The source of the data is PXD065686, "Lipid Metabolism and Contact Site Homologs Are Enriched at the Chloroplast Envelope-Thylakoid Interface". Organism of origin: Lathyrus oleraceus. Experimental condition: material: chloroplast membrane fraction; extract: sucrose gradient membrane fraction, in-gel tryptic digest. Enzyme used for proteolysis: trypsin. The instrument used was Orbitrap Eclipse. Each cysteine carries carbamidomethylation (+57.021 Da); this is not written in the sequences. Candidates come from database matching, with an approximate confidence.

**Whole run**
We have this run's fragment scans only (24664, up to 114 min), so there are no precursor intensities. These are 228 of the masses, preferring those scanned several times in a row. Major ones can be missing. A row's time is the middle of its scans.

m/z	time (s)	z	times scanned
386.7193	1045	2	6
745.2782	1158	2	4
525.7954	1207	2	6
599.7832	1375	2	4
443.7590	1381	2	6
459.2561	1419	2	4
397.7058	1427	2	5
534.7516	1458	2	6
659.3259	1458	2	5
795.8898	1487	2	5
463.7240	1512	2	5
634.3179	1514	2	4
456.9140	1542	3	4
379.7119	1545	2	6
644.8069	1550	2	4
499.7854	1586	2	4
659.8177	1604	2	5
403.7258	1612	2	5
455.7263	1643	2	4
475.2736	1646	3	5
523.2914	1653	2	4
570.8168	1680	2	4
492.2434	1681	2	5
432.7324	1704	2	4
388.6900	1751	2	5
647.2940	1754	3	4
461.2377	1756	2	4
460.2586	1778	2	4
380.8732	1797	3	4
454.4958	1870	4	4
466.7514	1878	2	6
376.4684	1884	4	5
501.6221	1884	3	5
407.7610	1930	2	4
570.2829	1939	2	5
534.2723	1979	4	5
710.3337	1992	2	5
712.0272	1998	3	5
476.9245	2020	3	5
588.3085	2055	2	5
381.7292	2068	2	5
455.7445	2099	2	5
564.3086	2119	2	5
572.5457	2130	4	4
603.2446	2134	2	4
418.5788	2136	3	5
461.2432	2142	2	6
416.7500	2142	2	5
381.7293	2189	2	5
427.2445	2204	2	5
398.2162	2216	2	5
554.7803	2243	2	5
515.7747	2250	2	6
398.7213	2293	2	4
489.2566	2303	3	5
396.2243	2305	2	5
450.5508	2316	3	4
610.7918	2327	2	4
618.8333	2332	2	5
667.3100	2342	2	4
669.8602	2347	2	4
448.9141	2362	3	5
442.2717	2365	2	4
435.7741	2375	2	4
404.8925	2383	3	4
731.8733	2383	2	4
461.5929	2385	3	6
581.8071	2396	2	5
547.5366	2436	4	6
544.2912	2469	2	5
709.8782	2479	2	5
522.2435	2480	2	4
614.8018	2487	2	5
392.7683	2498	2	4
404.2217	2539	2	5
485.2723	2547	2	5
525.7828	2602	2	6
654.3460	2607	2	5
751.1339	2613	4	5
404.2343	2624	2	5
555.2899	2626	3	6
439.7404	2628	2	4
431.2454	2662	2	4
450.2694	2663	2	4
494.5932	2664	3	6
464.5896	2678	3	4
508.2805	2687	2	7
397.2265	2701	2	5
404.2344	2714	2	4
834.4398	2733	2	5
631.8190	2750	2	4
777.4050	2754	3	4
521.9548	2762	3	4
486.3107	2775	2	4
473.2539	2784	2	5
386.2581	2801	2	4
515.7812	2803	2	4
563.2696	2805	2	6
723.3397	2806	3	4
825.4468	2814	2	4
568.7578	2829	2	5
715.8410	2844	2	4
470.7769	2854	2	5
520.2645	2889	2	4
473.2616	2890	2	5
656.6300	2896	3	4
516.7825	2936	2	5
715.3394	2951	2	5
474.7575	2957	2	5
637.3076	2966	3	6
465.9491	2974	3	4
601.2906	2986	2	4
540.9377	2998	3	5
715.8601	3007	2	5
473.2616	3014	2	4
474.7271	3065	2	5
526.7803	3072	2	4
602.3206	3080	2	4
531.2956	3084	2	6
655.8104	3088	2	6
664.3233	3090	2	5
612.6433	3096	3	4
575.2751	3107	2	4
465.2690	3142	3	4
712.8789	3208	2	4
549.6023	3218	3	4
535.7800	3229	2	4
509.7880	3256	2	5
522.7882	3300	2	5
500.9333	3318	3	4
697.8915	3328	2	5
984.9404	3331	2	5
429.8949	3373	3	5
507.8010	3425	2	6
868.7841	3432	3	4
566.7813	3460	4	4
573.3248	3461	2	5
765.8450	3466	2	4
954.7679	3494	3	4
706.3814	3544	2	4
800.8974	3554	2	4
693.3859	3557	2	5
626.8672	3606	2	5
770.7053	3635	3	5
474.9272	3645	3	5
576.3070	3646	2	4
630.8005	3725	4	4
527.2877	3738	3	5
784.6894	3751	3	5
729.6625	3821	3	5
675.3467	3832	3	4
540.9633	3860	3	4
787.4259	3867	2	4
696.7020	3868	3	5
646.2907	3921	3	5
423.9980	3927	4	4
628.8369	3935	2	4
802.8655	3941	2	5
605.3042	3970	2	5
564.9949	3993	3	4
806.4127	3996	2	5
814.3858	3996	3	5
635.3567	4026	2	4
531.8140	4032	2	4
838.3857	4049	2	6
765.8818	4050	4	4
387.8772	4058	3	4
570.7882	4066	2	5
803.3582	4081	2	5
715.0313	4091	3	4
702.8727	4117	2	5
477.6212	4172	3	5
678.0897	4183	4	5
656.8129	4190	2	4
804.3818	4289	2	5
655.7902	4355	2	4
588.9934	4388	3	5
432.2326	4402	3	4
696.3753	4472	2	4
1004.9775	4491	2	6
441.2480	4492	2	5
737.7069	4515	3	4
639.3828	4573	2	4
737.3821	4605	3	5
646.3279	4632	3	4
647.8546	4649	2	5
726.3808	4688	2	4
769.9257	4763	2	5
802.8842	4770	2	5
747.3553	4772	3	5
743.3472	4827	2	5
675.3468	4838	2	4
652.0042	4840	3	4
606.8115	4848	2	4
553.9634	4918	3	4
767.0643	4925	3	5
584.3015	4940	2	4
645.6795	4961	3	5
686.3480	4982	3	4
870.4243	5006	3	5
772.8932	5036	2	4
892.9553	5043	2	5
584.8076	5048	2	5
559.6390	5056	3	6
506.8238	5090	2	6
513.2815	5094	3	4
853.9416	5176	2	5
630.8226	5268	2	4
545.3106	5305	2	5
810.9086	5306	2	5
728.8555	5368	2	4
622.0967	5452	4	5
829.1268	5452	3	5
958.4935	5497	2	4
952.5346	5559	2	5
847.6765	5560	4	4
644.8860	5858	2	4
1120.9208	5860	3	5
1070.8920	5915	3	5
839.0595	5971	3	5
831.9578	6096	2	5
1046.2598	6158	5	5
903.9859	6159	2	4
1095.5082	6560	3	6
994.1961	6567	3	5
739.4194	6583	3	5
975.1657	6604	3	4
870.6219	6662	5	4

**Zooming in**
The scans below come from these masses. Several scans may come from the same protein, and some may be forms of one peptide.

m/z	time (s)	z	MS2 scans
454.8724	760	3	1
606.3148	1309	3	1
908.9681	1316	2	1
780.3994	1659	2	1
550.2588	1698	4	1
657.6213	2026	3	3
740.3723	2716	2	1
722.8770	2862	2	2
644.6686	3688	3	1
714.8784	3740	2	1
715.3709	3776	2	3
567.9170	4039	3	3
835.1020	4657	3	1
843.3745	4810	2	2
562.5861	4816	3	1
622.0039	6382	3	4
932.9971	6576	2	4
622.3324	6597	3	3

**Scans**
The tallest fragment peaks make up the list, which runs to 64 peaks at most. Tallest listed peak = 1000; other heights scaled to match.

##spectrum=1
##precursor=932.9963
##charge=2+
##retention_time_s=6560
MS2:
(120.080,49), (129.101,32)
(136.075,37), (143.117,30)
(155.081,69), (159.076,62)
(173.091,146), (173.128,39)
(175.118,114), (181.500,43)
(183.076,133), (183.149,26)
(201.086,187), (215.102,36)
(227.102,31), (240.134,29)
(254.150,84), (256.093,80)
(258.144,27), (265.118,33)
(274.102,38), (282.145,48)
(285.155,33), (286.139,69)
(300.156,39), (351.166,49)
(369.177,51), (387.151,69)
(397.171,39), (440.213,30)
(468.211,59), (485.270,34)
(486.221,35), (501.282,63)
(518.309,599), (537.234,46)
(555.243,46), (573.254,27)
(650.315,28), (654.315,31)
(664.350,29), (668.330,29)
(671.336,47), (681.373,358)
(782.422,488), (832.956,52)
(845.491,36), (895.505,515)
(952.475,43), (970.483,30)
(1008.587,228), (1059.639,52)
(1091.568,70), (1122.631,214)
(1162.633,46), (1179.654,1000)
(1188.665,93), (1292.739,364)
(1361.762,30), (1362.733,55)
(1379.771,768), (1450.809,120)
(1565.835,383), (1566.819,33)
Putative IDs:
1) EAVN(+0.98)ASLGNLLTYPFVR (confidence 99%)
From: Carbonic anhydrase, chloroplastic (P17067)
Peak annotations: y(1) at 175.118, y(4) at 518.309, y(5) at 681.373, y(6) at 782.422, y(7) at 895.505, y(8) at 1008.587, y(9) at 1122.631, y(10) at 1179.654, y(11) at 1292.739, y(12) at 1379.771, y(13) at 1450.809, y(14) at 1565.835, y(15)++ at 832.956, b(2) at 201.086, b(3) at 300.156, b(5) at 486.221, b(6) at 573.254, b(10) at 970.483, y(4)-NH3 at 501.282, y(5)-NH3 at 664.350, y(10)-NH3 at 1162.633, y(12)-H2O at 1361.762, y(12)-NH3 at 1362.733, b(2)-H2O at 183.076, b(3)-H2O at 282.145, b(4)-H2O at 397.171, b(5)-H2O at 468.211, b(6)-H2O at 555.243, b(7)-H2O at 668.330, b(10)-H2O at 952.475, a(2) at 173.091, int AS at 159.076, int VN(+0.98) at 215.102, int SLG-H2O at 240.134, int N(+0.98)AS-H2O at 256.093, int SLG at 258.144, int TY at 265.118, int N(+0.98)AS at 274.102, int LGN at 285.155, int AVN(+0.98) at 286.139, F immonium at 120.080, Y immonium at 136.075

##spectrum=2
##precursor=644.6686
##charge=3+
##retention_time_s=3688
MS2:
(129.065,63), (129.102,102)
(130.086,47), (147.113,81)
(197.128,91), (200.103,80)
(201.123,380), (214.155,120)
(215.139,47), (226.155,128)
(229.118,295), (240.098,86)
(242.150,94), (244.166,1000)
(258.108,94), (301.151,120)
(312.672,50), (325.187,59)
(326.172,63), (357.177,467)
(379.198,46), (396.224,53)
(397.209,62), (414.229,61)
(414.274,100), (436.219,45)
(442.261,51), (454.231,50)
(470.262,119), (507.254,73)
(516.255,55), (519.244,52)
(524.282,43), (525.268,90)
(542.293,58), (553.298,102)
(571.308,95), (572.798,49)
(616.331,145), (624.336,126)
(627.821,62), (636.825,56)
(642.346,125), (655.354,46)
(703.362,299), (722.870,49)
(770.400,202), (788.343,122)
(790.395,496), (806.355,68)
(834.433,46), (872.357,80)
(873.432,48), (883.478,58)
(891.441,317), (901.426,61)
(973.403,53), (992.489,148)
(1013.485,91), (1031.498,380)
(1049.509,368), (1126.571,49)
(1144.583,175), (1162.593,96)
Putative IDs:
1) VEQITAQLGTTSSSDGIPK (confidence 99%)
From: Carbonic anhydrase, chloroplastic (P17067)
Peak annotations: y(1) at 147.113, y(2) at 244.166, y(4) at 414.274, y(6) at 616.331, y(7) at 703.362, y(8) at 790.395, y(9) at 891.441, y(10) at 992.489, y(11) at 1049.509, y(12) at 1162.593, b(2) at 229.118, b(3) at 357.177, b(4) at 470.262, b(5) at 571.308, b(6) at 642.346, b(7) at 770.400, y(1)-H2O at 129.102, y(1)-NH3 at 130.086, y(2)-H2O at 226.155, y(9)-H2O at 873.432, y(11)-H2O at 1031.498, y(11)-H2O++ at 516.255, y(12)-H2O at 1144.583, y(12)-H2O++ at 572.798, y(13)-H2O++ at 636.825, y(15)-H2O++ at 722.870, b(5)-H2O at 553.298, b(6)-H2O at 624.336, a(2) at 201.123, int IT-H2O at 197.128, int AQ at 200.103, int QI-CO at 214.155, int IT at 215.139, int EQ-H2O at 240.098, int QI at 242.150, int EQ at 258.108, int TAQ at 301.151

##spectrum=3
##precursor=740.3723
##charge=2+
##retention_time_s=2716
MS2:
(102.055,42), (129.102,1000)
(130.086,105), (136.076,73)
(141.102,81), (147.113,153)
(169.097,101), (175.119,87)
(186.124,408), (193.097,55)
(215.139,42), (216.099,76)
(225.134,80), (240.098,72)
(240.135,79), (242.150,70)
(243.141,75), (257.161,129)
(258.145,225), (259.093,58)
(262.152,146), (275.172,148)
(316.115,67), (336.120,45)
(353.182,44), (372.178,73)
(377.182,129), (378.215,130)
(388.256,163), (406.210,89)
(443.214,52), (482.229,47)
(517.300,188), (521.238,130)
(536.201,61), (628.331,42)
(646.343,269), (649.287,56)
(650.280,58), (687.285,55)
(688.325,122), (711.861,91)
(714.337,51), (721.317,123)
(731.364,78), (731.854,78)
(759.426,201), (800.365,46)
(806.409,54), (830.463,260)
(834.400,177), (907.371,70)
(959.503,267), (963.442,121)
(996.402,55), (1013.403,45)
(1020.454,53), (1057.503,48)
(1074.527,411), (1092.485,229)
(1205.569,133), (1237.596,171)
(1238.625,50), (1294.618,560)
Putative IDs:
1) GKGYDEAIEELQK (confidence 99%)
From: Carbonic anhydrase, chloroplastic (P17067)
Peak annotations: y(1) at 147.113, y(2) at 275.172, y(3) at 388.256, y(4) at 517.300, y(5) at 646.343, y(6) at 759.426, y(7) at 830.463, y(8) at 959.503, y(9) at 1074.527, y(10) at 1237.596, y(11) at 1294.618, y(12)++ at 711.861, b(2) at 186.124, b(4) at 406.210, b(5) at 521.238, b(6) at 650.280, b(7) at 721.317, b(8) at 834.400, b(9) at 963.442, b(9)++ at 482.229, b(10) at 1092.485, b(11) at 1205.569, y(1)-H2O at 129.102, y(1)-NH3 at 130.086, y(2)-H2O at 257.161, y(2)-NH3 at 258.145, y(5)-H2O at 628.331, y(9)-NH3 at 1057.503, b(2)-NH3 at 169.097, b(3)-H2O at 225.134, a(4) at 378.215, a(8) at 806.409, p-H2O++ at 731.364, p-NH3++ at 731.854, int LQ at 242.150, int EE at 259.093, int DEA at 316.115, int GYD at 336.120, int IEE at 372.178, int EAIE at 443.214, E immonium at 102.055, Y immonium at 136.076

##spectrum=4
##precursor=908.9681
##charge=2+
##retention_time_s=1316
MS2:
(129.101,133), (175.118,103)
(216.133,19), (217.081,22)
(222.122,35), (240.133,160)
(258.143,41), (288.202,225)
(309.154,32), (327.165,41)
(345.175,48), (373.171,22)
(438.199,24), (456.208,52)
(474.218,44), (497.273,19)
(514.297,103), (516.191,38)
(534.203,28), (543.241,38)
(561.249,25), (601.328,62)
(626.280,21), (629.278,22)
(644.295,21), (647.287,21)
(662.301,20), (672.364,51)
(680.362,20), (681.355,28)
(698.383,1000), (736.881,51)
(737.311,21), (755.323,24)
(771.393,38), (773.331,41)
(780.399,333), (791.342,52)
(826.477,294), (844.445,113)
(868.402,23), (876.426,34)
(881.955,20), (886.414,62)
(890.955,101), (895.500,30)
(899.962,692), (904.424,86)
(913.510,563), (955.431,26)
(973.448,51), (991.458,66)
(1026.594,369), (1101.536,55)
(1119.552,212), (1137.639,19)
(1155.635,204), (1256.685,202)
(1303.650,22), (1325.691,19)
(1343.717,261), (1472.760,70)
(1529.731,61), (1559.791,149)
Putative IDs:
1) EKSESTELSKPSPEIR (confidence 99%)
From: Protein TRIGALACTOSYLDIACYLGLYCEROL 5, chloroplastic (KIW84_051389, A0A9D4WJW9)
Peak annotations: y(1) at 175.118, y(2) at 288.202, y(4) at 514.297, y(5) at 601.328, y(6) at 698.383, y(7) at 826.477, y(8) at 913.510, y(9) at 1026.594, y(10) at 1155.635, y(11) at 1256.685, y(12) at 1343.717, y(12)++ at 672.364, y(13) at 1472.760, y(13)++ at 736.881, y(14) at 1559.791, y(14)++ at 780.399, y(15)++ at 844.445, b(2) at 258.143, b(3) at 345.175, b(4) at 474.218, b(5) at 561.249, b(6) at 662.301, b(7) at 791.342, b(8) at 904.424, b(9) at 991.458, b(10) at 1119.552, b(12) at 1303.650, b(14) at 1529.731, y(4)-NH3 at 497.273, y(6)-NH3 at 681.355, y(8)-H2O at 895.500, y(14)-H2O++ at 771.393, b(2)-H2O at 240.133, b(3)-H2O at 327.165, b(4)-H2O at 456.208, b(5)-H2O at 543.241, b(6)-H2O at 644.295, b(7)-H2O at 773.331, b(8)-H2O at 886.414, b(9)-H2O at 973.448, b(10)-H2O at 1101.536, a(8) at 876.426, p-H2O++ at 899.962, int KS at 216.133, int SE at 217.081

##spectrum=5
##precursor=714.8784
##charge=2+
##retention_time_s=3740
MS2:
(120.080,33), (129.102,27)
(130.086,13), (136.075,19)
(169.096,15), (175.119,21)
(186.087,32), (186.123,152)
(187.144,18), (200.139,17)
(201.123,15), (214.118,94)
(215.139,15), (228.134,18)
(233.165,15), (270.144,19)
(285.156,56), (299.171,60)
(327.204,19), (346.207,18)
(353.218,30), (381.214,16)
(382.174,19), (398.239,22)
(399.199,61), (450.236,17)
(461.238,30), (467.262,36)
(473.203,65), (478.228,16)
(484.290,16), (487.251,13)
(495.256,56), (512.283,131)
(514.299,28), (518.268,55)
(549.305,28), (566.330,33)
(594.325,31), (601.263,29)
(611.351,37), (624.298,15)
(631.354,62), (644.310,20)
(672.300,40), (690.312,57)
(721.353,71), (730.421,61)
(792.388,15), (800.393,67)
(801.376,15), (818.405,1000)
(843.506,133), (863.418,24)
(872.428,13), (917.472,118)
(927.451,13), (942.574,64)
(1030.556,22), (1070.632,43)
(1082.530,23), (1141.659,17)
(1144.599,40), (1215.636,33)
Putative IDs:
1) NVANLVPPYDQAK (confidence 99%)
From: Carbonic anhydrase, chloroplastic (P17067)
Peak annotations: y(3) at 346.207, y(4) at 461.238, y(5) at 624.298, y(6) at 721.353, y(7) at 818.405, y(8) at 917.472, y(9) at 1030.556, y(10) at 1144.599, y(11) at 1215.636, b(2) at 214.118, b(3) at 285.156, b(4) at 399.199, b(5) at 512.283, b(6) at 611.351, y(1)-H2O at 129.102, y(1)-NH3 at 130.086, y(2)-H2O at 200.139, y(2)-NH3 at 201.123, y(7)-H2O at 800.393, y(7)-NH3 at 801.376, y(8)-H2O++ at 450.236, b(4)-NH3 at 382.174, b(5)-NH3 at 495.256, b(6)-NH3 at 594.325, a(2) at 186.123, a(5) at 484.290, int AN at 186.087, int NL at 228.134, int ANL at 299.171, int NLV at 327.204, int VANL at 398.239, int PPYD at 473.203, int PPYDQ at 601.263, int PPYDQA at 672.300, Y immonium at 136.075
Likely co-fragmented peptide: VSTAQVLVIGATNR (2+, m/z 714.91): y(1) at 175.119, b(5) at 487.251, y(5) at 518.268, y(6) at 631.354, y(7) at 730.421, y(8) at 843.506, y(9) at 942.574, y(10) at 1070.632

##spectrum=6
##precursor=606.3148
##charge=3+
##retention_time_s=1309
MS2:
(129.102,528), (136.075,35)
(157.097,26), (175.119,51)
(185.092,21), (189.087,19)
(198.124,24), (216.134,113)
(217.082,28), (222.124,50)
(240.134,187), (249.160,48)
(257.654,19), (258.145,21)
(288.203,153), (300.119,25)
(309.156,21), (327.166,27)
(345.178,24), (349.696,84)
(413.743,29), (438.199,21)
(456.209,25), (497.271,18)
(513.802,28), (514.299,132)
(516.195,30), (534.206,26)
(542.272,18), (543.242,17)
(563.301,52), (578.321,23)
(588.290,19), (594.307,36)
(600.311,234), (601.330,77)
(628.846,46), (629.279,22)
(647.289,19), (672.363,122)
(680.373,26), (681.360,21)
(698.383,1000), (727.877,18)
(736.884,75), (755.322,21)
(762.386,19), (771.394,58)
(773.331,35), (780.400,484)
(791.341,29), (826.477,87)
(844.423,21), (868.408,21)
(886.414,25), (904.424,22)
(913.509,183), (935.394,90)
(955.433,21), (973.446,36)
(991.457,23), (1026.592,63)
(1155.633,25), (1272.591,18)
Same neutral mass as scan 4, in a different charge state and at about the same time. Shared peaks include that scan's y(6), y(7), y(8), y(9), y(10), y(12)++, y(13)++ and y(14)++.
Putative IDs:
1) EKSESTELSKPSPEIR (confidence 99%)
From: Protein TRIGALACTOSYLDIACYLGLYCEROL 5, chloroplastic (KIW84_051389, A0A9D4WJW9)
Peak annotations: y(1) at 175.119, y(2) at 288.203, y(4) at 514.299, y(4)++ at 257.654, y(5) at 601.330, y(6) at 698.383, y(6)++ at 349.696, y(7) at 826.477, y(7)++ at 413.743, y(8) at 913.509, y(9) at 1026.592, y(9)++ at 513.802, y(10) at 1155.633, y(10)++ at 578.321, y(11)++ at 628.846, y(12)++ at 672.363, y(13)++ at 736.884, y(14)++ at 780.400, y(15)+++ at 563.301, b(2) at 258.145, b(3) at 345.178, b(7) at 791.341, b(8) at 904.424, b(9) at 991.457, y(4)-NH3 at 497.271, y(6)-H2O at 680.373, y(6)-NH3 at 681.360, y(13)-H2O++ at 727.877, y(14)-H2O++ at 771.394, b(2)-H2O at 240.134, b(3)-H2O at 327.166, b(4)-H2O at 456.209, b(5)-H2O at 543.242, b(7)-H2O at 773.331, b(8)-H2O at 886.414, b(9)-H2O at 973.446, p-H2O+++ at 600.311, int PS-CO at 157.097, int PS at 185.092, int ST at 189.087, int KS-H2O at 198.124, int KS at 216.134, int SE at 217.082

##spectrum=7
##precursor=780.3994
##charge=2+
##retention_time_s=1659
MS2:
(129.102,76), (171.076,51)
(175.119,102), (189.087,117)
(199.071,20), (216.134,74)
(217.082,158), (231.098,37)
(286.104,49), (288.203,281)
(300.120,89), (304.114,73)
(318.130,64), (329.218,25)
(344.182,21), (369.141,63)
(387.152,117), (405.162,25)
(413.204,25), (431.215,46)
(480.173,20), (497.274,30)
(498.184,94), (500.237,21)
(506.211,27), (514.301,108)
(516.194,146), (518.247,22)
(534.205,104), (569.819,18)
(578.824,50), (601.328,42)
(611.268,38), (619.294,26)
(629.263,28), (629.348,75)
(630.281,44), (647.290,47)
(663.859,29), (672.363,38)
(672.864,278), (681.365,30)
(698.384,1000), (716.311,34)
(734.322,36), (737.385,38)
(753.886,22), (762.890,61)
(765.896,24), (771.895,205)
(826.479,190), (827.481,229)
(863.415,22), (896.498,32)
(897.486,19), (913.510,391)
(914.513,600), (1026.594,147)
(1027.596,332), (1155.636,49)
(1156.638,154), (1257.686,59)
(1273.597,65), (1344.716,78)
Compared with scan 4, this peptide measures about 257.14 Da lighter. Recurring here: scan 4's y(4), y(5), y(6), y(7), y(8), y(9), y(10) and y(12)++. Moved by the same mass: that scan's b(4) to 217.082 (b(2) here), b(5) to 304.114 (b(3) here), b(6) to 405.162 (b(4) here), b(7) to 534.205 (b(5) here), b(8) to 647.290 (b(6) here).
Putative IDs:
1) SESTELSKPSPEIR (confidence 99%)
From: Protein TRIGALACTOSYLDIACYLGLYCEROL 5, chloroplastic (KIW84_051389, A0A9D4WJW9)
Peak annotations: y(1) at 175.119, y(2) at 288.203, y(4) at 514.301, y(5) at 601.328, y(6) at 698.384, y(7) at 826.479, y(8) at 913.510, y(9) at 1026.594, y(10) at 1155.636, y(12)++ at 672.363, b(2) at 217.082, b(3) at 304.114, b(4) at 405.162, b(5) at 534.205, b(6) at 647.290, b(7) at 734.322, y(4)-NH3 at 497.274, b(2)-H2O at 199.071, b(3)-H2O at 286.104, b(4)-H2O at 387.152, b(5)-H2O at 516.194, b(7)-H2O at 716.311, a(2) at 189.087, a(5) at 506.211, a(6) at 619.294, int SK at 216.134, int TE at 231.098, int EST-H2O at 300.120, int EST at 318.130, int LSK at 329.218, int TEL at 344.182, int STEL at 431.215

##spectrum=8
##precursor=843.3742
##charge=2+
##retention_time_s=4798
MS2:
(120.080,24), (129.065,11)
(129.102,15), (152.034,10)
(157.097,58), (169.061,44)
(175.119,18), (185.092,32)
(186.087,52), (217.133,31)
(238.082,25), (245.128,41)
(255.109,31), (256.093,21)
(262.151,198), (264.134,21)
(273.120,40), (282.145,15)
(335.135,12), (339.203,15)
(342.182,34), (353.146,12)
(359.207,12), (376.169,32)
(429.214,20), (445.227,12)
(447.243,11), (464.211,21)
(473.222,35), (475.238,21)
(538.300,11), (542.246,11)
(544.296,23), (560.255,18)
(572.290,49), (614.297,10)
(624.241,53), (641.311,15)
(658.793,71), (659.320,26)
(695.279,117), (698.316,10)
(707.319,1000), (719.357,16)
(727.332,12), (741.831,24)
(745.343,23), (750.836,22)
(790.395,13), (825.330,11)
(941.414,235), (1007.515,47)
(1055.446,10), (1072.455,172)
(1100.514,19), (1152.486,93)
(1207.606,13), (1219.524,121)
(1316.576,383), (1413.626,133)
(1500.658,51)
Putative IDs:
1) GQSPPFMVFACSDSR (confidence 99%)
From: Carbonic anhydrase, chloroplastic (P17067)
Peak annotations: y(1) at 175.119, y(2) at 262.151, y(4) at 464.211, y(5) at 624.241, y(6) at 695.279, y(8) at 941.414, y(9) at 1072.455, y(10) at 1219.524, y(11) at 1316.576, y(11)++ at 658.793, y(12) at 1413.626, y(12)++ at 707.319, y(13) at 1500.658, y(13)++ at 750.836, b(2) at 186.087, b(3) at 273.120, b(6) at 614.297, y(12)-H2O++ at 698.316, y(13)-H2O++ at 741.831, b(2)-NH3 at 169.061, b(3)-H2O at 255.109, b(3)-NH3 at 256.093, b(4)-NH3 at 353.146, a(3) at 245.128, int SP-CO at 157.097, int SP at 185.092, int SPP-H2O at 264.134, int SPP at 282.145, int PPF at 342.182, int PFM at 376.169, int SPPF at 429.214, int PPFM at 473.222, int PFMV at 475.238, int PPFMV at 572.290, int PPFMVF at 719.357, F immonium at 120.080

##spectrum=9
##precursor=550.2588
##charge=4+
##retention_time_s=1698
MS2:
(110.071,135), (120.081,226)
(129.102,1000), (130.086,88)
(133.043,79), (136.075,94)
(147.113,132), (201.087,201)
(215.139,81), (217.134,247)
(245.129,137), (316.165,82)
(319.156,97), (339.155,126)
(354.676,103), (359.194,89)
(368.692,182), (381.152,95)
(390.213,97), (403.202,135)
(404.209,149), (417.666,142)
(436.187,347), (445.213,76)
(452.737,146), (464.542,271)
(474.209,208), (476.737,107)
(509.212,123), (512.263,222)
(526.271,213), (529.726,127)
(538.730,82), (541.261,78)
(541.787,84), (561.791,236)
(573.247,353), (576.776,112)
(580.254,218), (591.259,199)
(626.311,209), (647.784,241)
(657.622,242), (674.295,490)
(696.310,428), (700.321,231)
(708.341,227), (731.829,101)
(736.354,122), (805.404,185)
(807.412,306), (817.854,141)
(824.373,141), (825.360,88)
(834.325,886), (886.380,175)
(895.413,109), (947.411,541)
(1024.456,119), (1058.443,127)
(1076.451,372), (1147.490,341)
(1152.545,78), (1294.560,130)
Putative IDs:
1) VKAQHGDAPFAELCTHCEK (confidence 99%)
From: Carbonic anhydrase, chloroplastic (P17067)
Peak annotations: y(1) at 147.113, y(3) at 436.187, y(4) at 573.247, y(5) at 674.295, y(6) at 834.325, y(6)++ at 417.666, y(7) at 947.411, y(7)++ at 474.209, y(8) at 1076.451, y(8)++ at 538.730, y(9) at 1147.490, y(10) at 1294.560, y(10)++ at 647.784, y(11)++ at 696.310, y(11)+++ at 464.542, y(12)++ at 731.829, y(14)++ at 817.854, y(15)++ at 886.380, y(15)+++ at 591.259, y(17)+++ at 657.622, y(18)+++ at 700.321, b(7)++ at 368.692, b(8) at 807.412, b(8)++ at 404.209, b(9)++ at 452.737, b(10)++ at 526.271, b(11)++ at 561.791, b(12)++ at 626.311, y(1)-H2O at 129.102, y(1)-NH3 at 130.086, y(8)-H2O at 1058.443, y(8)-H2O++ at 529.726, int AE at 201.087, int PF-CO at 217.134, int PF at 245.129, int APF at 316.165, int HGDA at 381.152, int PFAE at 445.213, H immonium at 110.071, F immonium at 120.081, C(cam) immonium at 133.043

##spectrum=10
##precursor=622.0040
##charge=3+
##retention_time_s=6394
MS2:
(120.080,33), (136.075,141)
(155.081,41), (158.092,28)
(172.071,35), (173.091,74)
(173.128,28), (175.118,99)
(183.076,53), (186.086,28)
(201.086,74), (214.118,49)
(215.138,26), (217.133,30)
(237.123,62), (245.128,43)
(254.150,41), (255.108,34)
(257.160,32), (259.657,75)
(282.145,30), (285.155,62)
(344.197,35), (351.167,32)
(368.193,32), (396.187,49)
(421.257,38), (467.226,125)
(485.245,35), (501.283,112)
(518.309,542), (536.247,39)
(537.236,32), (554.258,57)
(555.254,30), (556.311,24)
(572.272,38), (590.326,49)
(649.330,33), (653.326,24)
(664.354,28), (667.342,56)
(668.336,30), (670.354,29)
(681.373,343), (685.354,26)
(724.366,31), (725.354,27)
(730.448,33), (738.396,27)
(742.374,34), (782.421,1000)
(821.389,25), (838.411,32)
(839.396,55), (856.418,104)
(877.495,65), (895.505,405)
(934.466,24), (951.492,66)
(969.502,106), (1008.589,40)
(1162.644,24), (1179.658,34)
Compared with scan 1, this peptide measures about 0.99 Da lighter. Shared peaks include that scan's b(2), y(1), y(4), y(5), y(6), y(7), y(8) and y(10). Shifted by that mass: that scan's b(6) to 572.272, b(10) to 969.502.
Putative IDs:
1) EAVNASLGNLLTYPFVR (confidence 99%)
From: Carbonic anhydrase, chloroplastic (P17067)
Peak annotations: y(1) at 175.118, y(3) at 421.257, y(4) at 518.309, y(4)++ at 259.657, y(5) at 681.373, y(6) at 782.421, y(7) at 895.505, y(8) at 1008.589, y(10) at 1179.658, y(10)++ at 590.326, b(2) at 201.086, b(6) at 572.272, b(7) at 685.354, b(8) at 742.374, b(9) at 856.418, b(10) at 969.502, y(1)-NH3 at 158.092, y(2)-NH3 at 257.160, y(4)-NH3 at 501.283, y(7)-H2O at 877.495, b(2)-H2O at 183.076, b(3)-H2O at 282.145, b(4)-H2O at 396.187, b(5)-H2O at 467.226, b(6)-H2O at 554.258, b(7)-H2O at 667.342, b(8)-H2O at 724.366, b(8)-NH3 at 725.354, b(9)-H2O at 838.411, b(9)-NH3 at 839.396, b(10)-H2O at 951.492, a(2) at 173.091, int GN at 172.071, int NA at 186.086, int VN at 214.118, int LT at 215.138, int PF-CO at 217.133, int PF at 245.128, int AVN at 285.155, int PFV at 344.197, F immonium at 120.080, Y immonium at 136.075

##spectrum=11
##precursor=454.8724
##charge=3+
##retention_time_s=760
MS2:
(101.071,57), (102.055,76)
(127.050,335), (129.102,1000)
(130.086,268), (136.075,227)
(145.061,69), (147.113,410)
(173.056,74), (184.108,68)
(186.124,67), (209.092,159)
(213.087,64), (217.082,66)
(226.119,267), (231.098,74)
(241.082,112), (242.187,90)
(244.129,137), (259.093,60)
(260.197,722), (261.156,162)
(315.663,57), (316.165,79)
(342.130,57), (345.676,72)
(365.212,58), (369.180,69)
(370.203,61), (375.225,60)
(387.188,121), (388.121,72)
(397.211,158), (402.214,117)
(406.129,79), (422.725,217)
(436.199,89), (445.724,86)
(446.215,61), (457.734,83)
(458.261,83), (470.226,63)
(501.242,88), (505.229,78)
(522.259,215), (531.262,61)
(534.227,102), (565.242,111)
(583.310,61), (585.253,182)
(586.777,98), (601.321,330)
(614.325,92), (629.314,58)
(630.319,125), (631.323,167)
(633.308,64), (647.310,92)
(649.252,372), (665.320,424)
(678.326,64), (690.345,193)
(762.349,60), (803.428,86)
Putative IDs: no confident match

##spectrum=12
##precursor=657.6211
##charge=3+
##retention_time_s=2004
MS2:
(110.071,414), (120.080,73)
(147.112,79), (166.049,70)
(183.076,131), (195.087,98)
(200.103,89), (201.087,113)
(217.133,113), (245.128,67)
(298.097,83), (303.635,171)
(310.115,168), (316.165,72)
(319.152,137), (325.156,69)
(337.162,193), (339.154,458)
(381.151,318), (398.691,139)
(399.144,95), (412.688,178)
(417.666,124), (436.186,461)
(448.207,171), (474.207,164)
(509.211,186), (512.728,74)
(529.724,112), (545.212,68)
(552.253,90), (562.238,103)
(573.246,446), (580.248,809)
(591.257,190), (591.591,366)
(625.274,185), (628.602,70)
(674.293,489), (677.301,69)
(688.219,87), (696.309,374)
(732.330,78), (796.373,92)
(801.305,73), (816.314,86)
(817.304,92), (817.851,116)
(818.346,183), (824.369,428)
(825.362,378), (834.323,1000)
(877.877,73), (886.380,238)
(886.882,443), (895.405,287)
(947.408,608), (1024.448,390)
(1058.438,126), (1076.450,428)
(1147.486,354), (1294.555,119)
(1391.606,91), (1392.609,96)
Compared with scan 9, the neutral mass is about 227.16 Da lighter. Shared peaks include that scan's y(7)++, y(8), y(9), y(10), y(11)++, y(14)++, y(15)++ and y(15)+++. Shifted by that mass, divided by the ion's charge: scan 9's b(8) to 580.248 (b(6) here), b(9)++ to 339.154 (b(7)++ here), b(10)++ to 412.688 (b(8)++ here), b(11)++ to 448.207 (b(9)++ here), b(12)++ to 512.728 (b(10)++ here).
Putative IDs:
1) AQHGDAPFAELCTHCEK (confidence 99%)
From: Carbonic anhydrase, chloroplastic (P17067)
Peak annotations: y(1) at 147.112, y(3) at 436.186, y(4) at 573.246, y(5) at 674.293, y(6) at 834.323, y(6)++ at 417.666, y(7) at 947.408, y(7)++ at 474.207, y(8) at 1076.450, y(9) at 1147.486, y(10) at 1294.555, y(11) at 1391.606, y(11)++ at 696.309, y(14)++ at 817.851, y(15)++ at 886.380, y(15)+++ at 591.257, b(2) at 200.103, b(3) at 337.162, b(5) at 509.211, b(6) at 580.248, b(7) at 677.301, b(7)++ at 339.154, b(8) at 824.369, b(8)++ at 412.688, b(9) at 895.405, b(9)++ at 448.207, b(10) at 1024.448, b(10)++ at 512.728, y(6)-H2O at 816.314, y(6)-NH3 at 817.304, y(8)-H2O at 1058.438, y(8)-H2O++ at 529.724, b(2)-NH3 at 183.076, b(3)-H2O at 319.152, b(6)-H2O at 562.238, a(6) at 552.253, a(8) at 796.373, int HG at 195.087, int AE at 201.087, int PF-CO at 217.133, int PF at 245.128, int HC at 298.097, int HGD at 310.115, int APF at 316.165, int HGDA at 381.151, int CTH at 399.144, H immonium at 110.071, F immonium at 120.080, y(15)+++ isotope at 591.591, y(14)++ isotope at 818.346, y(15)++ isotope at 886.882, y(11) isotope at 1392.609

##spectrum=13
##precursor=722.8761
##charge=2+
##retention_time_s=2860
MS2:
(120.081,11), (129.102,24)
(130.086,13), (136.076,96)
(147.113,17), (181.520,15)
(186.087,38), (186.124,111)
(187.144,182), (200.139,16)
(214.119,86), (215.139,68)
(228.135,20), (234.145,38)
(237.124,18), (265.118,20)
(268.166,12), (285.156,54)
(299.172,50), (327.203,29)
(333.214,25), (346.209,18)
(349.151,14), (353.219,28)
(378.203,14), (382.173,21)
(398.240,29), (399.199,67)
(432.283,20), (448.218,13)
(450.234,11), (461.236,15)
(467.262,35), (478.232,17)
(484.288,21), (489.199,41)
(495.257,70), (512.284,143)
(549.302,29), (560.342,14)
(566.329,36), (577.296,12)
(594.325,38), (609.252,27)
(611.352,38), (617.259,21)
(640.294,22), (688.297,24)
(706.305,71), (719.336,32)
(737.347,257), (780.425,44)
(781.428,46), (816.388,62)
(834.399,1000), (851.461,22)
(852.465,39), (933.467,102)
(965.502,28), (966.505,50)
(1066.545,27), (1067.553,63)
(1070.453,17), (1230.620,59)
Relative to scan 5, this peptide measures about 16.00 Da heavier. The peaks in common include scan 5's b(2), b(3), b(4), b(5), b(6), y(3) and y(4). Moved by the same mass: that scan's y(6) to 737.347, y(7) to 834.399, y(8) to 933.467.
Putative IDs:
1) NVANLVPP(+15.99)YDQAK (confidence 60%)
From: Carbonic anhydrase, chloroplastic (P17067), if the peptide is right
Peak annotations: y(1) at 147.113, y(3) at 346.209, y(4) at 461.236, y(6) at 737.347, y(7) at 834.399, y(8) at 933.467, b(2) at 214.119, b(3) at 285.156, b(4) at 399.199, b(5) at 512.284, b(6) at 611.352, y(1)-H2O at 129.102, y(1)-NH3 at 130.086, y(2)-H2O at 200.139, y(6)-H2O at 719.336, y(7)-H2O at 816.388, b(4)-NH3 at 382.173, b(5)-NH3 at 495.257, b(6)-NH3 at 594.325, b(9)-H2O at 966.505, a(2) at 186.124, a(5) at 484.288, int AN at 186.087, int NL at 228.135, int ANL at 299.172, int NLV at 327.203, int VANL at 398.240, int PP(+15.99)YD at 489.199, int PP(+15.99)YDQ at 617.259, int PP(+15.99)YDQA at 688.297, Y immonium at 136.076

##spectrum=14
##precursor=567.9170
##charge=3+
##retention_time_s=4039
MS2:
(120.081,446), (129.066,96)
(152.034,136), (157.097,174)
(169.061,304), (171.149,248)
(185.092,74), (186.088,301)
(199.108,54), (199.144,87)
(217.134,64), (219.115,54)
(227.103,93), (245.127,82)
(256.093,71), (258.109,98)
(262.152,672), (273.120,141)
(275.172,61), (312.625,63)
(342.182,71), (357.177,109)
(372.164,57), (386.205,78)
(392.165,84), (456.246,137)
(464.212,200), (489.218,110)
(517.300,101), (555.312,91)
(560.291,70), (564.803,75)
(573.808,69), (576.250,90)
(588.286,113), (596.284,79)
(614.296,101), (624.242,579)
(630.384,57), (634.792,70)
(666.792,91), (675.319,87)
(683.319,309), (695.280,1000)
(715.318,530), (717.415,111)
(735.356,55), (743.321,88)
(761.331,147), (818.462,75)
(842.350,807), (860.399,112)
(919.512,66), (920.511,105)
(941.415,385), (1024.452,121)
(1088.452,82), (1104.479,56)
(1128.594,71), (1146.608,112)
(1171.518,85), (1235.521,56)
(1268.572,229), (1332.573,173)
Against scan 8, this peptide measures about 16.00 Da heavier. Shared peaks include scan 8's b(2), b(3), b(6), y(2), y(4), y(5), y(6) and y(8). Moved by the same mass, divided by the ion's charge: scan 8's y(9) to 1088.452, y(10) to 1235.521, y(11) to 1332.573, y(11)++ to 666.792, y(12)++ to 715.318.
Putative IDs:
1) GQSPPFM(+15.99)VFACSDSR (confidence 99%)
From: Carbonic anhydrase, chloroplastic (P17067)
Peak annotations: y(2) at 262.152, y(4) at 464.212, y(5) at 624.242, y(5)++ at 312.625, y(6) at 695.280, y(7) at 842.350, y(8) at 941.415, y(9) at 1088.452, y(10) at 1235.521, y(11) at 1332.573, y(11)++ at 666.792, y(12)++ at 715.318, b(2) at 186.088, b(3) at 273.120, b(6) at 614.296, b(7) at 761.331, b(8) at 860.399, y(9)-CH4SO at 1024.452, y(10)-CH4SO at 1171.518, y(11)-CH4SO at 1268.572, y(11)-CH4SO++ at 634.792, y(12)-CH4SO++ at 683.319, b(2)-NH3 at 169.061, b(3)-NH3 at 256.093, b(6)-H2O at 596.284, b(7)-H2O at 743.321, a(3) at 245.127, int SP-CO at 157.097, int SP at 185.092, int FA at 219.115, int PPF at 342.182, int PFM(+15.99) at 392.165, int PPFM(+15.99) at 489.218, int PPFM(+15.99)V at 588.286, int PPFM(+15.99)VF at 735.356, F immonium at 120.081
Likely co-fragmented peptide: VVEGAVPETTSLLEQK (3+, m/z 567.31): b(2) at 199.144, y(2) at 275.172, b(5) at 456.246, y(4) at 517.300, b(6) at 555.312, y(5) at 630.384, y(6) at 717.415, y(7) at 818.462, y(8) at 919.512

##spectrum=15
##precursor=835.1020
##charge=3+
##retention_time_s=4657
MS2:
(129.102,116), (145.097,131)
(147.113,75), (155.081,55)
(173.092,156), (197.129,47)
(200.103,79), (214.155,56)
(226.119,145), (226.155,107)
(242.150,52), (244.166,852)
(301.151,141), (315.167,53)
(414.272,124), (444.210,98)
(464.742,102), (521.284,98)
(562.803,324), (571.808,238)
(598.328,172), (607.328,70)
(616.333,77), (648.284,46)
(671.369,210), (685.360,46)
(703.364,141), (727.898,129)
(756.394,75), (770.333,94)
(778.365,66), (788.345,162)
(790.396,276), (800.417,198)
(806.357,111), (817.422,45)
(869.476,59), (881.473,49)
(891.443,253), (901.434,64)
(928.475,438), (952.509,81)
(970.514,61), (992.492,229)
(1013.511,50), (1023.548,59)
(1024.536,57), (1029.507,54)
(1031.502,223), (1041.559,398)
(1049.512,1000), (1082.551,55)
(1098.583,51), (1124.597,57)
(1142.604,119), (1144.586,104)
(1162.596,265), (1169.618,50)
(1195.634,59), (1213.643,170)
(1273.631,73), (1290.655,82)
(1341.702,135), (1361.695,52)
Compared with scan 2, this peptide measures about 571.30 Da heavier. Shared peaks include that scan's y(4), y(6), y(7), y(8), y(9), y(10), y(11) and y(12). Moved by the same mass: that scan's b(2) to 800.417 (b(8) here), b(3) to 928.475 (b(9) here), b(4) to 1041.559 (b(10) here), b(5) to 1142.604 (b(11) here), b(6) to 1213.643 (b(12) here).
Putative IDs:
1) ATAAEKVEQITAQLGTTSSSDGIPK (confidence 99%)
From: Carbonic anhydrase, chloroplastic (P17067)
Peak annotations: y(1) at 147.113, y(2) at 244.166, y(4) at 414.272, y(6) at 616.333, y(7) at 703.364, y(8) at 790.396, y(9) at 891.443, y(10) at 992.492, y(11) at 1049.512, y(12) at 1162.596, y(13) at 1290.655, y(14) at 1361.695, b(2) at 173.092, b(4) at 315.167, b(5) at 444.210, b(7) at 671.369, b(8) at 800.417, b(9) at 928.475, b(9)++ at 464.742, b(10) at 1041.559, b(10)++ at 521.284, b(11) at 1142.604, b(11)++ at 571.808, b(12) at 1213.643, b(12)++ at 607.328, b(13) at 1341.702, b(14)++ at 727.898, y(1)-H2O at 129.102, y(2)-H2O at 226.155, y(11)-H2O at 1031.502, y(12)-H2O at 1144.586, y(13)-NH3 at 1273.631, b(2)-H2O at 155.081, b(3)-H2O at 226.119, b(10)-H2O at 1023.548, b(10)-NH3 at 1024.536, b(11)-H2O at 1124.597, b(11)-H2O++ at 562.803, b(12)-H2O at 1195.634, a(2) at 145.097, int AQ at 200.103, int QI-CO at 214.155, int QI at 242.150, int TAQ at 301.151

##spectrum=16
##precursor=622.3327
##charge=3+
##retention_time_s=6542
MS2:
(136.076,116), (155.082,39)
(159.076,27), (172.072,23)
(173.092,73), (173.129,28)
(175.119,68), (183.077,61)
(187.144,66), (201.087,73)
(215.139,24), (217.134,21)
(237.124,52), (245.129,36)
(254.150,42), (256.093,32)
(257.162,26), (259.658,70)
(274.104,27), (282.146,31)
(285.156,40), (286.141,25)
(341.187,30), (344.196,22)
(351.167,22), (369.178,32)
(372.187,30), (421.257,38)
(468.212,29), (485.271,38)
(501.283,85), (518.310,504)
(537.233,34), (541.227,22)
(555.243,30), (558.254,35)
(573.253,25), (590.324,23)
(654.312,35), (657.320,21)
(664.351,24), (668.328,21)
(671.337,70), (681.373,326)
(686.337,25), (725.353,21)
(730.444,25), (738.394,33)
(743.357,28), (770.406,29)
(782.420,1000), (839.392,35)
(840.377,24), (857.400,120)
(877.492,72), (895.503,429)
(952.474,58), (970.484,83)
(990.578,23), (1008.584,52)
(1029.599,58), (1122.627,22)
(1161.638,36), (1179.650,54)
Same neutral mass as scan 1, at another charge and at about the same time. Recurring here: that scan's y(1), y(4), y(5), y(6), y(7), y(8), y(9) and y(10).
Putative IDs:
1) EAVN(+0.98)ASLGNLLTYPFVR (confidence 95%)
From: Carbonic anhydrase, chloroplastic (P17067)
Peak annotations: y(1) at 175.119, y(3) at 421.257, y(4) at 518.310, y(4)++ at 259.658, y(5) at 681.373, y(5)++ at 341.187, y(6) at 782.420, y(7) at 895.503, y(8) at 1008.584, y(9) at 1122.627, y(10) at 1179.650, y(10)++ at 590.324, b(2) at 201.087, b(6) at 573.253, b(7) at 686.337, b(8) at 743.357, b(9) at 857.400, b(10) at 970.484, y(2)-NH3 at 257.162, y(4)-NH3 at 501.283, y(5)-NH3 at 664.351, y(7)-H2O at 877.492, y(8)-H2O at 990.578, y(10)-H2O at 1161.638, b(2)-H2O at 183.077, b(3)-H2O at 282.146, b(5)-H2O at 468.212, b(6)-H2O at 555.243, b(7)-H2O at 668.328, b(8)-H2O at 725.353, b(9)-H2O at 839.392, b(9)-NH3 at 840.377, b(10)-H2O at 952.474, a(2) at 173.092, int AS at 159.076, int GN at 172.072, int LT-CO at 187.144, int LT at 215.139, int PF-CO at 217.134, int PF at 245.129, int N(+0.98)AS-H2O at 256.093, int N(+0.98)AS at 274.104, int LGN at 285.156, int AVN(+0.98) at 286.141, int PFV at 344.196, int SLGN at 372.187, Y immonium at 136.076

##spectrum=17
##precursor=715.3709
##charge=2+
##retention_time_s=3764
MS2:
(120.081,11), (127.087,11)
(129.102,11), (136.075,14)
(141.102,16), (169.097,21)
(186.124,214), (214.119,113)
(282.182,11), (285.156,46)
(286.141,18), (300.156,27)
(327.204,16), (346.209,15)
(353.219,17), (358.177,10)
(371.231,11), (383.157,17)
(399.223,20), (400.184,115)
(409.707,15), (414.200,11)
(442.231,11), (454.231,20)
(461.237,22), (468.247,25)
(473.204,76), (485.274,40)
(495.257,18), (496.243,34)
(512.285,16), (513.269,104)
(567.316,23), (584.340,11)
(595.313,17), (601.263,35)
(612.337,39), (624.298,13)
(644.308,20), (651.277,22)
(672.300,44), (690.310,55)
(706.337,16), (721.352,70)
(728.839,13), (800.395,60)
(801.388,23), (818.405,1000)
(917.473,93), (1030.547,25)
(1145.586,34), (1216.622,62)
Compared with scan 5, this peptide measures about 0.98 Da heavier. The peaks in common include scan 5's b(2), b(3), y(3), y(4), y(5), y(6), y(7) and y(8). Shifted by that mass: that scan's b(4) to 400.184, b(5) to 513.269, b(6) to 612.337, y(10) to 1145.586, y(11) to 1216.622.
Putative IDs:
1) NVAN(+0.98)LVPPYDQAK (confidence 99%)
From: Carbonic anhydrase, chloroplastic (P17067)
Peak annotations: y(3) at 346.209, y(4) at 461.237, y(5) at 624.298, y(6) at 721.352, y(7) at 818.405, y(7)++ at 409.707, y(8) at 917.473, y(10) at 1145.586, y(11) at 1216.622, b(2) at 214.119, b(3) at 285.156, b(4) at 400.184, b(5) at 513.269, b(6) at 612.337, y(1)-H2O at 129.102, y(7)-H2O at 800.395, b(4)-NH3 at 383.157, b(5)-H2O at 495.257, b(5)-NH3 at 496.243, b(6)-NH3 at 595.313, a(2) at 186.124, a(5) at 485.274, a(6) at 584.340, int VAN(+0.98) at 286.141, int AN(+0.98)L at 300.156, int PPY at 358.177, int VAN(+0.98)L at 399.223, int PPYD at 473.204, int PPYDQ at 601.263, int PPYDQA at 672.300, Y immonium at 136.075

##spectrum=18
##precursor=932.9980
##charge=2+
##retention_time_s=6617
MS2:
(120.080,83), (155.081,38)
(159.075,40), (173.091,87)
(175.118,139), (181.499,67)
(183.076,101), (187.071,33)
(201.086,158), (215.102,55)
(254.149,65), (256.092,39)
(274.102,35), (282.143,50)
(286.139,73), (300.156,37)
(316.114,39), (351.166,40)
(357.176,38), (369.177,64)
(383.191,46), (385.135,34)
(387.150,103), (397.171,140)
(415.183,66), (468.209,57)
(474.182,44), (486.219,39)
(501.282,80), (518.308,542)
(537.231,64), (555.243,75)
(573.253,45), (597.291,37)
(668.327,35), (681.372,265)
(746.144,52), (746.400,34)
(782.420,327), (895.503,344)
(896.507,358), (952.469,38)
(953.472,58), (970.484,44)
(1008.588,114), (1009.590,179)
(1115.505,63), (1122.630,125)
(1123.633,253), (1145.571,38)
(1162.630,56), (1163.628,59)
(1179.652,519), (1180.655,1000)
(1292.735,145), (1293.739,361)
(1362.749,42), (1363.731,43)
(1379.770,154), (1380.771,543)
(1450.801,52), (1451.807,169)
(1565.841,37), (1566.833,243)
The same precursor as scan 1. Shared peaks include that scan's y(7), y(8), y(9), y(10), y(11), y(12), y(13) and y(14).
Putative IDs:
1) EAVN(+0.98)ASLGNLLTYPFVR (confidence 99%)
From: Carbonic anhydrase, chloroplastic (P17067)
Peak annotations: y(1) at 175.118, y(4) at 518.308, y(5) at 681.372, y(6) at 782.420, y(7) at 895.503, y(8) at 1008.588, y(9) at 1122.630, y(10) at 1179.652, y(11) at 1292.735, y(12) at 1379.770, y(13) at 1450.801, y(14) at 1565.841, b(2) at 201.086, b(3) at 300.156, b(4) at 415.183, b(5) at 486.219, b(6) at 573.253, b(10) at 970.484, y(4)-NH3 at 501.282, y(10)-NH3 at 1162.630, y(12)-NH3 at 1362.749, b(2)-H2O at 183.076, b(3)-H2O at 282.143, b(4)-H2O at 397.171, b(5)-H2O at 468.209, b(6)-H2O at 555.243, b(7)-H2O at 668.327, b(10)-H2O at 952.469, a(2) at 173.091, int AS at 159.075, int N(+0.98)A at 187.071, int VN(+0.98) at 215.102, int N(+0.98)AS-H2O at 256.092, int N(+0.98)AS at 274.102, int AVN(+0.98) at 286.139, int AVN(+0.98)A at 357.176, F immonium at 120.080, y(7) isotope at 896.507, y(10)-NH3 isotope at 1163.628

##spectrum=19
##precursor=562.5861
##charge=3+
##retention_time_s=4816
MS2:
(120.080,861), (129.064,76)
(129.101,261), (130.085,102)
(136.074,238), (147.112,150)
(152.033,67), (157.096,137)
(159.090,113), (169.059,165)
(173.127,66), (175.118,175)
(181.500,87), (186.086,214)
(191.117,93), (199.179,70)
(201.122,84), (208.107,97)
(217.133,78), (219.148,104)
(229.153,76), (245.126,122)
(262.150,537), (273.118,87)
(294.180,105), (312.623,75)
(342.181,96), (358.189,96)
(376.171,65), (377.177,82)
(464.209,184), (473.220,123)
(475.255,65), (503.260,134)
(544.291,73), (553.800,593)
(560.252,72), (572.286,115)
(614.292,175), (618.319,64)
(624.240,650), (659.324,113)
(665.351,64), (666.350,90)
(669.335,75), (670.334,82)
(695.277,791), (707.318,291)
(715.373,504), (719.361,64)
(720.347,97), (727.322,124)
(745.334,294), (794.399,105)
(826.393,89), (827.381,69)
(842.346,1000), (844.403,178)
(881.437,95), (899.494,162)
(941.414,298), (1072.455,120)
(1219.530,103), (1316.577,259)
Same neutral mass as scan 8, at another charge and at about the same time. Recurring here: that scan's y(4), y(5), y(6), y(8), y(9), y(10), y(11) and y(12)++.
Putative IDs:
1) GQSPPFMVFACSDSR (confidence 99%)
From: Carbonic anhydrase, chloroplastic (P17067)
Peak annotations: y(1) at 175.118, y(2) at 262.150, y(3) at 377.177, y(4) at 464.209, y(5) at 624.240, y(5)++ at 312.623, y(6) at 695.277, y(7) at 842.346, y(8) at 941.414, y(9) at 1072.455, y(10) at 1219.530, y(11) at 1316.577, y(12)++ at 707.318, b(2) at 186.086, b(3) at 273.118, b(6) at 614.292, b(7) at 745.334, b(8) at 844.403, b(2)-NH3 at 169.059, b(7)-H2O at 727.322, b(8)-H2O at 826.393, b(8)-NH3 at 827.381, a(3) at 245.126, int PPF at 342.181, int PFM at 376.171, int PPFM at 473.220, int PPFMV at 572.286, int PPFMVF at 719.361, F immonium at 120.080

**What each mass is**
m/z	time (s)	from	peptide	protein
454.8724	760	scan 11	not assigned	-
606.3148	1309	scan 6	EKSESTELSKPSPEIR	Protein TRIGALACTOSYLDIACYLGLYCEROL 5, chloroplastic (A0A9D4WJW9)
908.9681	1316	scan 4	EKSESTELSKPSPEIR	Protein TRIGALACTOSYLDIACYLGLYCEROL 5, chloroplastic (A0A9D4WJW9)
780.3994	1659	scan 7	SESTELSKPSPEIR	Protein TRIGALACTOSYLDIACYLGLYCEROL 5, chloroplastic (A0A9D4WJW9)
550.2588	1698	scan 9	VKAQHGDAPFAELCTHCEK	Carbonic anhydrase, chloroplastic (P17067)
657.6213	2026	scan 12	AQHGDAPFAELCTHCEK	Carbonic anhydrase, chloroplastic (P17067)
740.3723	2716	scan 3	GKGYDEAIEELQK	Carbonic anhydrase, chloroplastic (P17067)
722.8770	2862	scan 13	NVANLVPP(+15.99)YDQAK (uncertain)	Carbonic anhydrase, chloroplastic (P17067), if the peptide is right
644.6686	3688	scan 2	VEQITAQLGTTSSSDGIPK	Carbonic anhydrase, chloroplastic (P17067)
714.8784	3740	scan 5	NVANLVPPYDQAK	Carbonic anhydrase, chloroplastic (P17067)
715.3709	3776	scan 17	NVAN(+0.98)LVPPYDQAK	Carbonic anhydrase, chloroplastic (P17067)
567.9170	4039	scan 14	GQSPPFM(+15.99)VFACSDSR	Carbonic anhydrase, chloroplastic (P17067)
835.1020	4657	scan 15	ATAAEKVEQITAQLGTTSSSDGIPK	Carbonic anhydrase, chloroplastic (P17067)
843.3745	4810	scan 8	GQSPPFMVFACSDSR	Carbonic anhydrase, chloroplastic (P17067)
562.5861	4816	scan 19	GQSPPFMVFACSDSR	Carbonic anhydrase, chloroplastic (P17067)
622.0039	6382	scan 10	EAVNASLGNLLTYPFVR	Carbonic anhydrase, chloroplastic (P17067)
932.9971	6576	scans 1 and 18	EAVN(+0.98)ASLGNLLTYPFVR	Carbonic anhydrase, chloroplastic (P17067)
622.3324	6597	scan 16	EAVN(+0.98)ASLGNLLTYPFVR	Carbonic anhydrase, chloroplastic (P17067)

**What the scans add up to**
- Scans 1, 2, 3, 5, 8, 9, 10, 12, 14, 15, 16, 17, 18 and 19: 8 peptides of Carbonic anhydrase, chloroplastic (P17067). These scans cover residues 71-83, 93-117, 149-163, 182-194 and 256-291 of its 328 residues. Scan 13 may belong here too.
- Scans 4, 6 and 7: 2 peptides of Protein TRIGALACTOSYLDIACYLGLYCEROL 5, chloroplastic (KIW84_051389, A0A9D4WJW9). These scans cover residues 77-92 of its 95 residues.